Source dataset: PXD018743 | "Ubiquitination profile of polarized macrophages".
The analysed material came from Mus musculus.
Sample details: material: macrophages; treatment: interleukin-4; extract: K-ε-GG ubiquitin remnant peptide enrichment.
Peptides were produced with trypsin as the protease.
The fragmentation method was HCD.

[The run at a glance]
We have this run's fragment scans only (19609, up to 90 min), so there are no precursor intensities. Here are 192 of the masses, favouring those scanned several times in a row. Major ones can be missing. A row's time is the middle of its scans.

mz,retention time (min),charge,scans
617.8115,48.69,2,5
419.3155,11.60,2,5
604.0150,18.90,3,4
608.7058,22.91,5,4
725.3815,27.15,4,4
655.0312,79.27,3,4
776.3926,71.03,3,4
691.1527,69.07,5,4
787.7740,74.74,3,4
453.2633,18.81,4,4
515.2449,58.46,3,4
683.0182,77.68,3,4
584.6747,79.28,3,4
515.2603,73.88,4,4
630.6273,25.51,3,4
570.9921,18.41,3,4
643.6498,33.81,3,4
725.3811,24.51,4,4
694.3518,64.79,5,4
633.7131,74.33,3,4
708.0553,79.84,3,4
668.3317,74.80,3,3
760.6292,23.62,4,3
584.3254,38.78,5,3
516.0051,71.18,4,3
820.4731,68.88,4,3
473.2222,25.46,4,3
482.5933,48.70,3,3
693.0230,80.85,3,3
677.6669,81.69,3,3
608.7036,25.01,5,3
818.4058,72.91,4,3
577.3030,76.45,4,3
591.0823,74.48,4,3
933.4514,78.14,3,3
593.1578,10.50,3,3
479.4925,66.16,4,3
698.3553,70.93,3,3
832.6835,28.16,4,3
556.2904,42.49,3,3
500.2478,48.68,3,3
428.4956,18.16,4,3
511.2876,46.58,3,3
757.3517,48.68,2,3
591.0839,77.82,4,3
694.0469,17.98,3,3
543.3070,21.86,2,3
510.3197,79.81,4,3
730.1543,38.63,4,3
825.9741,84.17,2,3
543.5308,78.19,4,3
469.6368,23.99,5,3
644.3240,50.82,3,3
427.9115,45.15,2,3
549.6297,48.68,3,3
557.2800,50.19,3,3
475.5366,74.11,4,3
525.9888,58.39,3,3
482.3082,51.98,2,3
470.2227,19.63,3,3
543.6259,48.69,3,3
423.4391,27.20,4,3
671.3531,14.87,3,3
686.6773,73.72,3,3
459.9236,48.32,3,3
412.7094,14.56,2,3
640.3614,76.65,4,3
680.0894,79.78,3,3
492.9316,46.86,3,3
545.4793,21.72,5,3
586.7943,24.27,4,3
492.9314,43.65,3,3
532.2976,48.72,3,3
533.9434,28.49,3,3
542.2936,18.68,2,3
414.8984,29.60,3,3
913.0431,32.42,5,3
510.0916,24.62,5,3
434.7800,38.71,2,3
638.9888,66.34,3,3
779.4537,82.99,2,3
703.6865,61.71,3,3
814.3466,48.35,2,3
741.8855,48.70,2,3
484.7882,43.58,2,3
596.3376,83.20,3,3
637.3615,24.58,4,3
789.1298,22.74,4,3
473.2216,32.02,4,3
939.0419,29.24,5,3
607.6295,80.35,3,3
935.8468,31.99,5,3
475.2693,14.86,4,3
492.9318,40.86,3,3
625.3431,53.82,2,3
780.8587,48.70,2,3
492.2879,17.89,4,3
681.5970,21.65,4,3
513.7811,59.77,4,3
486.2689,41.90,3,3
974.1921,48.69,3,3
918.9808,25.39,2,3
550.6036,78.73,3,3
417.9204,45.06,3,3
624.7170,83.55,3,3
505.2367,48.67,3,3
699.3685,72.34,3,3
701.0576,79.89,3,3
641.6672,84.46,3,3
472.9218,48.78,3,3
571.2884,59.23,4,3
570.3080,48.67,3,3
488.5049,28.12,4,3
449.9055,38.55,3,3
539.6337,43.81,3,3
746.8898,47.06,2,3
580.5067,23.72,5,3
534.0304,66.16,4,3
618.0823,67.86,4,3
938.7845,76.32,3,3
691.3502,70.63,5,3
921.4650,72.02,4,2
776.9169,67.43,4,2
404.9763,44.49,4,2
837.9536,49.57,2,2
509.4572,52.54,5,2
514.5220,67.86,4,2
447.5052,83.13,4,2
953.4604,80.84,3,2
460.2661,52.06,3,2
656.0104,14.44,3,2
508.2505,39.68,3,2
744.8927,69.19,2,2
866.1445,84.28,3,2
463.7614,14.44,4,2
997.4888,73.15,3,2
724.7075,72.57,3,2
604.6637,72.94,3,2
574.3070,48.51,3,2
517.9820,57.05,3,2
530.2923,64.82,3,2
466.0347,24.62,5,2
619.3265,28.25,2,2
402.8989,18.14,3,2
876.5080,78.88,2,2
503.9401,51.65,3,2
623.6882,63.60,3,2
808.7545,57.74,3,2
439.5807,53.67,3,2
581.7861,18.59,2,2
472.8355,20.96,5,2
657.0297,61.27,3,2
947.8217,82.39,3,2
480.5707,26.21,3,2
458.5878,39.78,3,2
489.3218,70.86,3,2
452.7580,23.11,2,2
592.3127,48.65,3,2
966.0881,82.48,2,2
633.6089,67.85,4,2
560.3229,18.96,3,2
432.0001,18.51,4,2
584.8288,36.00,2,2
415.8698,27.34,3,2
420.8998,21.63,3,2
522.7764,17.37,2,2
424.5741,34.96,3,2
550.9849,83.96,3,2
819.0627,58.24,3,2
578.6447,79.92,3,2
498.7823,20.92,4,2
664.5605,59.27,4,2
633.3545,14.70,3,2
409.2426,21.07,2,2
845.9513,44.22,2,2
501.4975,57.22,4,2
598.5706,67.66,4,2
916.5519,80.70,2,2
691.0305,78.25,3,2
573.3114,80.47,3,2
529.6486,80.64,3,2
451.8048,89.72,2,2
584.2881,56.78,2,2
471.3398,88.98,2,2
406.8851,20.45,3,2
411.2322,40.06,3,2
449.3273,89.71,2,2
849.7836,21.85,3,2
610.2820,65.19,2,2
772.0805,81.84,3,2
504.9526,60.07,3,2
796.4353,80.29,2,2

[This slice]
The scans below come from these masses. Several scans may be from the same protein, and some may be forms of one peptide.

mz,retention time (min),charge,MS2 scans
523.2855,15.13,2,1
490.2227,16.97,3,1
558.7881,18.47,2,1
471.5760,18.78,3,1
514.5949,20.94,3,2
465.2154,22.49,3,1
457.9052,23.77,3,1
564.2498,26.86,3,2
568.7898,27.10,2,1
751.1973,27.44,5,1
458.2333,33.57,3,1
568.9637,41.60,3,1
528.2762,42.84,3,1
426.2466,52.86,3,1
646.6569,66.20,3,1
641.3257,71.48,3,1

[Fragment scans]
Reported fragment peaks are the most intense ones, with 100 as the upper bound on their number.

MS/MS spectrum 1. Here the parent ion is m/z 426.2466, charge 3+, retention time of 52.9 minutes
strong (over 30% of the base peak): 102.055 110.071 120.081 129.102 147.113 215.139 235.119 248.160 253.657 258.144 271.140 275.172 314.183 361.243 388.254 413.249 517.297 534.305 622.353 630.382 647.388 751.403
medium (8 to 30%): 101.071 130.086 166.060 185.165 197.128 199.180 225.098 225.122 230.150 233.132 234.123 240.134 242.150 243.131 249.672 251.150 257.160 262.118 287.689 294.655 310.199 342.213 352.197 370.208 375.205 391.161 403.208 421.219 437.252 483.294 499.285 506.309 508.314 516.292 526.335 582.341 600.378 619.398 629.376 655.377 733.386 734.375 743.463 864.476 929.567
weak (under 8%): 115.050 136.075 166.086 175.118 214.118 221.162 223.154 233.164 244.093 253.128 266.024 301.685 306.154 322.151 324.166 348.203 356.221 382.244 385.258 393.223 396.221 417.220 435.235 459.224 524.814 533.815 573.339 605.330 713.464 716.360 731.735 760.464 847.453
Proposed peptide: AK(gg)VLENFLTK
Probability: 0.99
Alternatives: none
Peak labels:
- 102.06: immonium E
- 120.08: immonium F
- 129.10: y1-H2O
- 130.09: y1-NH3
- 147.11: y1
- 230.15: y2-H2O
- 248.16: y2
- 314.18: b2
- 361.24: y3
- 375.21: int NFL
- 385.26: a3
- 391.16: int ENF
- 396.22: b3-NH3
- 413.25: b3
- 508.31: y4
- 526.34: b4
- 605.33: y5-NH3
- 622.35: y5
- 655.38: b5
- 733.39: y6-H2O
- 734.38: y6-NH3
- 751.40: y6
- 847.45: y7-NH3
- 864.48: y7
Probably co-isolated: LPHSVLLEIQK (3+), giving y2 275.17, b3 348.20, y3 388.25, b4 435.24, y4 517.30, b5 534.31, y5 630.38, b6 647.39, y6 743.46, y8 929.57

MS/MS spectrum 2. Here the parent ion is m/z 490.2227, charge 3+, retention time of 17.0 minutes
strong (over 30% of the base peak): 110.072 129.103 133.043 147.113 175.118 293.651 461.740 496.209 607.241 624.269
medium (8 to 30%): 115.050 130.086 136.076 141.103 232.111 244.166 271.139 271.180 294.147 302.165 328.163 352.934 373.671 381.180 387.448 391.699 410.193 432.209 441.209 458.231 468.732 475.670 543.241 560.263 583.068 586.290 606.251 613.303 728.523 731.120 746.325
Proposed peptide: SK(gg)QQC(cam)VQDSM(ox)K
Probability: 0.99
Alternatives: none
Peak labels:
- 129.10: y1-H2O
- 130.09: y1-NH3
- 133.04: immonium C(cam)
- 147.11: y1
- 293.65: b4++
- 294.15: y2
- 373.67: b5++
- 381.18: y3
- 432.21: y4-CH4SO
- 441.21: b3-NH3
- 458.23: b3
- 496.21: y4
- 586.29: b4
- 606.25: y5-H2O
- 607.24: y5-NH3
- 624.27: y5
- 746.33: b5

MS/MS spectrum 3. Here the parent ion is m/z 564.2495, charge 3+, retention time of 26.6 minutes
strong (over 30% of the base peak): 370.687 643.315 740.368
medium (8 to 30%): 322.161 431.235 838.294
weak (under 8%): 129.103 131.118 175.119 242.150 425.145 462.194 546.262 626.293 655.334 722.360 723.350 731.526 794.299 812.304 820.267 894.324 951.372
Proposed peptide: unknown

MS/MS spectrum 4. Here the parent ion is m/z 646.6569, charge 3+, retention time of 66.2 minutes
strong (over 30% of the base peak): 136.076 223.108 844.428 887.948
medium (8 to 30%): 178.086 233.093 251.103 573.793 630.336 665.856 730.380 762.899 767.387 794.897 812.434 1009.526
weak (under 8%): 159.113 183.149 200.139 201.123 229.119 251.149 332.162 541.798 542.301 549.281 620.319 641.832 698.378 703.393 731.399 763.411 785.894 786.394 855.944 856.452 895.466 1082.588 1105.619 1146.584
Proposed peptide: YSVEEAIHK(gg)FALM(ox)NR
Probability: 0.99
Alternatives: none
Peak labels:
- 136.08: immonium Y
- 201.12: int VE-CO
- 223.11: a2
- 229.12: int VE
- 233.09: b2-H2O
- 251.10: b2
- 251.15: int IH
- 332.16: b3-H2O
- 541.80: y8-CH4SO++
- 542.30: y8-CH4SO++ M+1
- 549.28: y4
- 573.79: y8++
- 620.32: y5
- 630.34: y9++
- 665.86: y10++
- 698.38: y11-CH4SO++
- 703.39: y6-CH4SO
- 730.38: y11++
- 762.90: y12-CH4SO++
- 767.39: y6
- 785.89: y12-H2O++
- 786.39: y12-H2O++ M+1
- 794.90: y12++
- 812.43: y13-CH4SO++
- 844.43: y13++
- 855.94: y14-CH4SO++
- 856.45: y14-CH4SO++ M+1
- 887.95: y14++
- 1009.53: y7
- 1082.59: y8-CH4SO
- 1146.58: y8

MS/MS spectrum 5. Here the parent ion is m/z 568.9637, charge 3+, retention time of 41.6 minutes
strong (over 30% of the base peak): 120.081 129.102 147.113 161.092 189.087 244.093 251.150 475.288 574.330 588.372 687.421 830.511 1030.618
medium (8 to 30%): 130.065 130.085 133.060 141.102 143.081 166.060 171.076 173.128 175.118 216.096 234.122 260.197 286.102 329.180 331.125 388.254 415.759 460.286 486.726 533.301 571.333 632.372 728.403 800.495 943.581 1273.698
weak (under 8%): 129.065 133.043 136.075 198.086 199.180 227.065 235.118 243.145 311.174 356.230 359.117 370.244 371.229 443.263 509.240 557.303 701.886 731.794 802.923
Proposed peptide: TSDQDQSLK(gg)ISQLK
Probability: 0.99
Alternatives: none
Peak labels:
- 129.10: y1-H2O
- 130.09: y1-NH3
- 147.11: y1
- 161.09: a2
- 171.08: b2-H2O
- 189.09: b2
- 198.09: int QS-H2O
- 216.10: int QS
- 244.09: int DQ
- 260.20: y2
- 286.10: b3-H2O
- 311.17: int QSL-H2O
- 329.18: int QSL
- 331.13: int SDQ
- 356.23: int LK(gg)
- 359.12: int DQD
- 370.24: y3-H2O
- 371.23: y3-NH3
- 388.25: y3
- 415.76: y6++
- 443.26: int SLK(gg)
- 475.29: y4
- 571.33: y9-NH3++
- 588.37: y5
- 830.51: y6
- 1030.62: y8
- 1273.70: y10

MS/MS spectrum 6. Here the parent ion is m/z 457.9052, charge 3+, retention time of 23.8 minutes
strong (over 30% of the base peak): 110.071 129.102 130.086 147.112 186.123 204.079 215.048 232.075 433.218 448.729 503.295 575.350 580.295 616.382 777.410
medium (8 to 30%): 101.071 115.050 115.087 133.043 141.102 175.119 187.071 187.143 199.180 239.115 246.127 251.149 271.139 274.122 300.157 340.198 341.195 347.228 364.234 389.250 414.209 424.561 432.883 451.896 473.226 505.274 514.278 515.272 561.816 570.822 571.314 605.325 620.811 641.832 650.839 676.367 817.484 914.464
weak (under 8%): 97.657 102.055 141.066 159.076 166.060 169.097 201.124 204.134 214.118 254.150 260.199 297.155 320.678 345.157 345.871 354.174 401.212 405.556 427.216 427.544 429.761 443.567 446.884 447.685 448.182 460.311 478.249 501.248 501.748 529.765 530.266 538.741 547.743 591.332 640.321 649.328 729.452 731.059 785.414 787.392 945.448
Proposed peptide: AC(cam)LIHTASEK(gg)K
Probability: 0.99
Alternatives: none
Peak labels:
- 102.06: immonium E
- 110.07: immonium H
- 129.10: y1-H2O
- 130.09: y1-NH3
- 133.04: immonium C(cam)
- 147.11: y1
- 204.08: a2
- 232.08: b2
- 345.16: b3
- 364.23: int LIH
- 389.25: y2
- 448.73: y7-H2O++
- 451.90: precursor-H2O+++
- 505.27: y8-H2O++
- 514.28: y8++
- 561.82: y9-H2O++
- 570.82: y9++
- 605.33: y4
- 641.83: y10-H2O++
- 650.84: y10++
- 676.37: y5
- 777.41: y6
- 914.46: y7

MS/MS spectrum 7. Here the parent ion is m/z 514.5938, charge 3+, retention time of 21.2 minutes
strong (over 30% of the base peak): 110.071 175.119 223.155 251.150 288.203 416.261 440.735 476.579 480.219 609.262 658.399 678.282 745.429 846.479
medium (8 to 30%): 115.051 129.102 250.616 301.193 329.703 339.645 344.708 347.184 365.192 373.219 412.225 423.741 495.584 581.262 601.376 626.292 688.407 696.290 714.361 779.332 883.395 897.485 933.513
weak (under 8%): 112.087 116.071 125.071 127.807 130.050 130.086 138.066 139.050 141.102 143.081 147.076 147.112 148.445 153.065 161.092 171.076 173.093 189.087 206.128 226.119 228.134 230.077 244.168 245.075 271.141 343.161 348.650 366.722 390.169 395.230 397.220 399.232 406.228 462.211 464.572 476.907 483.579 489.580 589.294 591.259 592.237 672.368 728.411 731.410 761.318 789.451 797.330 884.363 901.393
Proposed peptide: HLNDESTSK(gg)QIR
Probability: 0.99
Alternatives: none
Peak labels:
- 110.07: immonium H
- 112.09: immonium R-NH3
- 161.09: int ST-CO
- 171.08: int ST-H2O
- 175.12: y1
- 189.09: int ST
- 223.16: a2
- 228.13: int LN
- 230.08: int ND
- 245.08: int DE
- 251.15: b2
- 288.20: y2
- 329.70: y4++
- 339.65: b6-H2O++
- 343.16: int LND
- 347.18: b3-H2O
- 348.65: b6++
- 365.19: b3
- 373.22: y5++
- 390.17: b7-H2O++
- 399.23: y3-NH3
- 416.26: y3
- 423.74: y6++
- 462.21: b4-H2O
- 480.22: b4
- 581.26: a5
- 589.29: y9++
- 592.24: b5-NH3
- 609.26: b5
- 658.40: y4
- 678.28: b6-H2O
- 696.29: b6
- 728.41: y5-NH3
- 745.43: y5
- 779.33: b7-H2O
- 846.48: y6
- 933.51: y7

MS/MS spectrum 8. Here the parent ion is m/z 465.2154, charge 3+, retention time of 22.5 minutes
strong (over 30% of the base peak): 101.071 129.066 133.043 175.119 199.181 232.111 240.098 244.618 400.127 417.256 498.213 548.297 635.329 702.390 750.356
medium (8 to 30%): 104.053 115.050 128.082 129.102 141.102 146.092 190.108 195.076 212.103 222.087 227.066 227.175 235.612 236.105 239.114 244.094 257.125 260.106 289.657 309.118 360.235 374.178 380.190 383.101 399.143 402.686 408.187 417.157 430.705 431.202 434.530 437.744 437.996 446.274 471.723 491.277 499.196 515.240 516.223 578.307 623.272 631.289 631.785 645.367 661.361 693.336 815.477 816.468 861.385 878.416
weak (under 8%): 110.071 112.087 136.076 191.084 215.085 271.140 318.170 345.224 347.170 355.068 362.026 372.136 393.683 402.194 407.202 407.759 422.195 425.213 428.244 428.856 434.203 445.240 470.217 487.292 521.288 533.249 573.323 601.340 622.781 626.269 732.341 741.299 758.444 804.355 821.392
Proposed peptide: QQC(cam)VQDSMK(gg)R
Probability: 0.99
Alternatives: none
Peak labels:
- 101.07: a1
- 104.05: immonium M
- 112.09: immonium R-NH3
- 133.04: immonium C(cam)
- 175.12: y1
- 232.11: int C(cam)V-CO
- 239.11: b2-H2O
- 240.10: b2-NH3
- 244.09: int QD
- 257.13: b2
- 260.11: int C(cam)V
- 318.17: y4++
- 399.14: b3-H2O
- 400.13: b3-NH3
- 417.16: b3
- 417.26: y2
- 430.71: y6-H2O++
- 431.20: y6-NH3++
- 498.21: b4-H2O
- 499.20: b4-NH3
- 516.22: b4
- 548.30: y3
- 626.27: b5-H2O
- 635.33: y4
- 732.34: y5-H2O
- 741.30: b6-H2O
- 750.36: y5
- 861.39: y6-NH3
- 878.42: y6

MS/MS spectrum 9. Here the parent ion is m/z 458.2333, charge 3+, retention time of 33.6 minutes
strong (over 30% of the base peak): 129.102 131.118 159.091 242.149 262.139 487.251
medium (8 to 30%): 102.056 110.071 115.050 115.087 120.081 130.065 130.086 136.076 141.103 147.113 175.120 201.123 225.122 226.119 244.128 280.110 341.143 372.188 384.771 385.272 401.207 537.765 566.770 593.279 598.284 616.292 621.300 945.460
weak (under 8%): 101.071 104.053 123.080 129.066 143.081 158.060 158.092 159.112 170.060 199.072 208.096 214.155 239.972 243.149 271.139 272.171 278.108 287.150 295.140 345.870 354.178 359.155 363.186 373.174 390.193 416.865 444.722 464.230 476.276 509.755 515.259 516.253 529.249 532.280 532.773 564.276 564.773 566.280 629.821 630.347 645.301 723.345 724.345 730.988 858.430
Proposed peptide: IQWSK(gg)EPQDK
Probability: 0.99
Alternatives: none
Peak labels:
- 101.07: immonium Q
- 102.06: immonium E
- 129.10: y1-H2O
- 130.09: y1-NH3
- 147.11: y1
- 159.09: immonium W
- 214.16: a2
- 225.12: b2-NH3
- 226.12: int PQ
- 242.15: b2
- 244.13: y4++
- 262.14: y2
- 341.14: int PQD
- 372.19: y3-H2O
- 373.17: y3-NH3
- 390.19: y3
- 464.23: y7-H2O++
- 487.25: y4
- 515.26: b4
- 516.25: int WSK(gg)
- 566.28: y8++
- 598.28: y5-H2O
- 616.29: y5
- 621.30: y9-H2O++
- 645.30: int WSK(gg)E
- 858.43: y6
- 945.46: y7

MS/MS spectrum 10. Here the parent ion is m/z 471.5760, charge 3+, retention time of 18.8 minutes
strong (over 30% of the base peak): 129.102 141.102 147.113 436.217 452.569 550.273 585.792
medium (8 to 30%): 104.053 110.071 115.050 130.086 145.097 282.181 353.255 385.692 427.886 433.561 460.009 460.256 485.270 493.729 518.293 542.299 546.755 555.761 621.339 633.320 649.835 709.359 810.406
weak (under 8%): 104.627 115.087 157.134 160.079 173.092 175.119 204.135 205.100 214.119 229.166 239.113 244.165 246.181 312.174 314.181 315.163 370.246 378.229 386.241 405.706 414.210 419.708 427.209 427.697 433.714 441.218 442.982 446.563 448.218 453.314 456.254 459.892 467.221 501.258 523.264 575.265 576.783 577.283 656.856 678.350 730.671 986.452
Proposed peptide: K(gg)ALDTHDQGSVK
Probability: 0.99
Alternatives: none
Peak labels:
- 110.07: immonium H
- 129.10: y1-H2O
- 130.09: y1-NH3
- 147.11: y1
- 246.18: y2
- 314.18: b2
- 385.69: y7++
- 427.21: y8-H2O++
- 436.22: y8++
- 448.22: b7++
- 467.22: int LDTH
- 493.73: y9++
- 518.29: y5
- 542.30: b4
- 550.27: y10++
- 575.27: b10-H2O++
- 576.78: y11-H2O++
- 577.28: y11-NH3++
- 585.79: y11++
- 633.32: y6
- 986.45: y9

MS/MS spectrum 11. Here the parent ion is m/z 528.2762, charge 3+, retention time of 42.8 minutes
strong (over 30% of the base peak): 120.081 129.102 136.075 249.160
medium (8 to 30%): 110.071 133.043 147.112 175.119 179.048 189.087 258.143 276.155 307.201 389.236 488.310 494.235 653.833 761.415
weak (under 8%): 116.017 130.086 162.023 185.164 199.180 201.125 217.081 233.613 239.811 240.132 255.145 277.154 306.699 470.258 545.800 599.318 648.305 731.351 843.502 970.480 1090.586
Proposed peptide: YISESK(gg)C(cam)LVIEK
Probability: 0.99
Alternatives: none
Peak labels:
- 129.10: y1-H2O
- 130.09: y1-NH3
- 133.04: immonium C(cam)
- 136.08: immonium Y
- 147.11: y1
- 189.09: int SE-CO
- 217.08: int SE
- 249.16: a2
- 258.14: y2-H2O
- 276.16: y2
- 277.15: b2
- 389.24: y3
- 488.31: y4
- 545.80: y8++
- 653.83: y10++
- 761.42: y6
- 1090.59: y8

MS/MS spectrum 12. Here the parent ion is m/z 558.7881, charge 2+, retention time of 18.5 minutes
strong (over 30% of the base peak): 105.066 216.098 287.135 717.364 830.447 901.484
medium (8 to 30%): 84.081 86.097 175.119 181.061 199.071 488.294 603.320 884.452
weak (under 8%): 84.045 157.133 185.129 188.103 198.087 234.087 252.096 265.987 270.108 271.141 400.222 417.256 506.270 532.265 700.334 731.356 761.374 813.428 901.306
Proposed peptide: SQALNDAK(gg)R
Probability: 0.90
Alternatives: none
Peak labels:
- 84.05: immonium Q-NH3
- 86.10: immonium L/I
- 157.13: int AL-CO
- 175.12: y1
- 185.13: int AL
- 188.10: a2
- 198.09: b2-H2O
- 199.07: b2-NH3
- 216.10: b2
- 270.11: b3-NH3
- 287.14: b3
- 400.22: b4
- 417.26: y2
- 488.29: y3
- 506.27: y8-H2O++
- 603.32: y4
- 717.36: y5
- 813.43: y6-NH3
- 830.45: y6
- 884.45: y7-NH3
- 901.48: y7

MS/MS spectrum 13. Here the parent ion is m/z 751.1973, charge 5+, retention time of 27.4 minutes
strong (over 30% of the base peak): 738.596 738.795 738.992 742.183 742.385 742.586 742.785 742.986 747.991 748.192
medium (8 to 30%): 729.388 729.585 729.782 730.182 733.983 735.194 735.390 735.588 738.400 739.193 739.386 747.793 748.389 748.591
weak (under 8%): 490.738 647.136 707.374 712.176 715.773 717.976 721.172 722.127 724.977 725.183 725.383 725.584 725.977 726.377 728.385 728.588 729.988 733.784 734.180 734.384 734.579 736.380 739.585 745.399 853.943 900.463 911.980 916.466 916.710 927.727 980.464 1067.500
Proposed peptide: not identified

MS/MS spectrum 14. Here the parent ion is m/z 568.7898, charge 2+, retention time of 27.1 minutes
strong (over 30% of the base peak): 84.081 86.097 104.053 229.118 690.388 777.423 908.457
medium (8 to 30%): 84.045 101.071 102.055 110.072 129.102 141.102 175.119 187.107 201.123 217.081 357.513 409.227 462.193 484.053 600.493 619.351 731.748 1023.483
Proposed peptide: LDMSAK(gg)TTR
Probability: 0.99
Alternatives: none
Peak labels:
- 86.10: immonium L/I
- 104.05: immonium M
- 175.12: y1
- 201.12: a2
- 229.12: b2
- 619.35: y4
- 690.39: y5
- 777.42: y6
- 908.46: y7
- 1023.48: y8

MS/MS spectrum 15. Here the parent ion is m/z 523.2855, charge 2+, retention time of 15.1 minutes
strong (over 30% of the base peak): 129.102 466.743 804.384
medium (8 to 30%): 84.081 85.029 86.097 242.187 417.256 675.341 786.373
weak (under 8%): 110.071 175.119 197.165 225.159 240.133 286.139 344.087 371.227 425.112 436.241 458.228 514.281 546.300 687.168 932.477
Proposed peptide: LKEEEK(gg)R
Probability: 0.98
Alternatives: none
Peak labels:
- 84.08: immonium K-NH3
- 86.10: immonium L/I
- 175.12: y1
- 225.16: b2-NH3
- 242.19: b2
- 371.23: b3
- 417.26: y2
- 458.23: y6-NH3++
- 466.74: y6++
- 514.28: precursor-H2O++
- 546.30: y3
- 675.34: y4
- 786.37: y5-H2O
- 804.38: y5
- 932.48: y6

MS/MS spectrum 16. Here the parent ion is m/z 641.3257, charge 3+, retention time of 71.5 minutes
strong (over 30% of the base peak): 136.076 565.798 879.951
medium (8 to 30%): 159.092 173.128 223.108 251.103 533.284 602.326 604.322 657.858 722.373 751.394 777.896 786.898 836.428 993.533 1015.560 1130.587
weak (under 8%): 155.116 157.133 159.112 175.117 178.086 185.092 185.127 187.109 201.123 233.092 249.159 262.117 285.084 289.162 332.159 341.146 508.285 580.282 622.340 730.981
Compared with scan 4, the neutral mass is about 15.99 Da lighter. Recurring here: scan 4's b2. Moved by the same mass: scan 4's y4 to 533.28, y5 to 604.32, y6 to 751.39, y7 to 993.53, y8 to 1130.59.
Proposed peptide: YSVEEAIHK(gg)FALMNR
Probability: 0.99
Alternatives: none
Peak labels:
- 136.08: immonium Y
- 157.13: int AI-CO
- 159.11: int SV-CO
- 175.12: y1
- 185.13: int AI
- 187.11: int SV
- 223.11: a2
- 233.09: b2-H2O
- 251.10: b2
- 289.16: y2
- 332.16: b3-H2O
- 533.28: y4
- 565.80: y8++
- 604.32: y5
- 622.34: y9++
- 657.86: y10++
- 722.37: y11++
- 751.39: y6
- 777.90: y12-H2O++
- 786.90: y12++
- 836.43: y13++
- 879.95: y14++
- 993.53: y7
- 1130.59: y8

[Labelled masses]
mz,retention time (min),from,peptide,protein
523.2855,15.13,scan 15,LKEEEK(gg)R,Trim25 (or a close relative)
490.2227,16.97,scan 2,SK(gg)QQC(cam)VQDSM(ox)K,Trim25
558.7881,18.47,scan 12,SQALNDAK(gg)R,Faf2
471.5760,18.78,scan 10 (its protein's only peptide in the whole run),K(gg)ALDTHDQGSVK,Abraxas1 (rests on one peptide)
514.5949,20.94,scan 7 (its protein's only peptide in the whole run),HLNDESTSK(gg)QIR,Cyria (rests on one peptide)
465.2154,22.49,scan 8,QQC(cam)VQDSMK(gg)R,Trim25
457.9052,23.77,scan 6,AC(cam)LIHTASEK(gg)K,Slc39a6
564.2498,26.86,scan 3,no label,-
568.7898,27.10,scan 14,LDMSAK(gg)TTR,Ly9
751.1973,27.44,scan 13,no label,-
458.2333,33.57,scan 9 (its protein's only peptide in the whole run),IQWSK(gg)EPQDK,Fcgr4 (rests on one peptide)
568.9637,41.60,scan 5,TSDQDQSLK(gg)ISQLK,Ly9
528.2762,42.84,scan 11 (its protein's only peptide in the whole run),YISESK(gg)C(cam)LVIEK,Hspa14 (rests on one peptide)
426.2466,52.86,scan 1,AK(gg)VLENFLTK,Trim25
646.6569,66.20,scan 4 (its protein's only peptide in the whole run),YSVEEAIHK(gg)FALM(ox)NR,Snx10 (rests on one peptide)
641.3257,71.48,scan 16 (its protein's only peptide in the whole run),YSVEEAIHK(gg)FALMNR,Snx10 (rests on one peptide)

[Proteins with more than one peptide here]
- Scans 1, 2, 8 and 15: 4 peptides of E3 ubiquitin/ISG15 ligase TRIM25 (Trim25, Q61510). These scans cover residues 224-235, 262-268 and 443-452 of its 634 residues. 1 of the peptides could also come from a close relative.
- Scans 5 and 14: 2 peptides of T-lymphocyte surface antigen Ly-9 (Ly9, Q01965). These scans cover residues 314-327 and 516-524 of its 654 residues.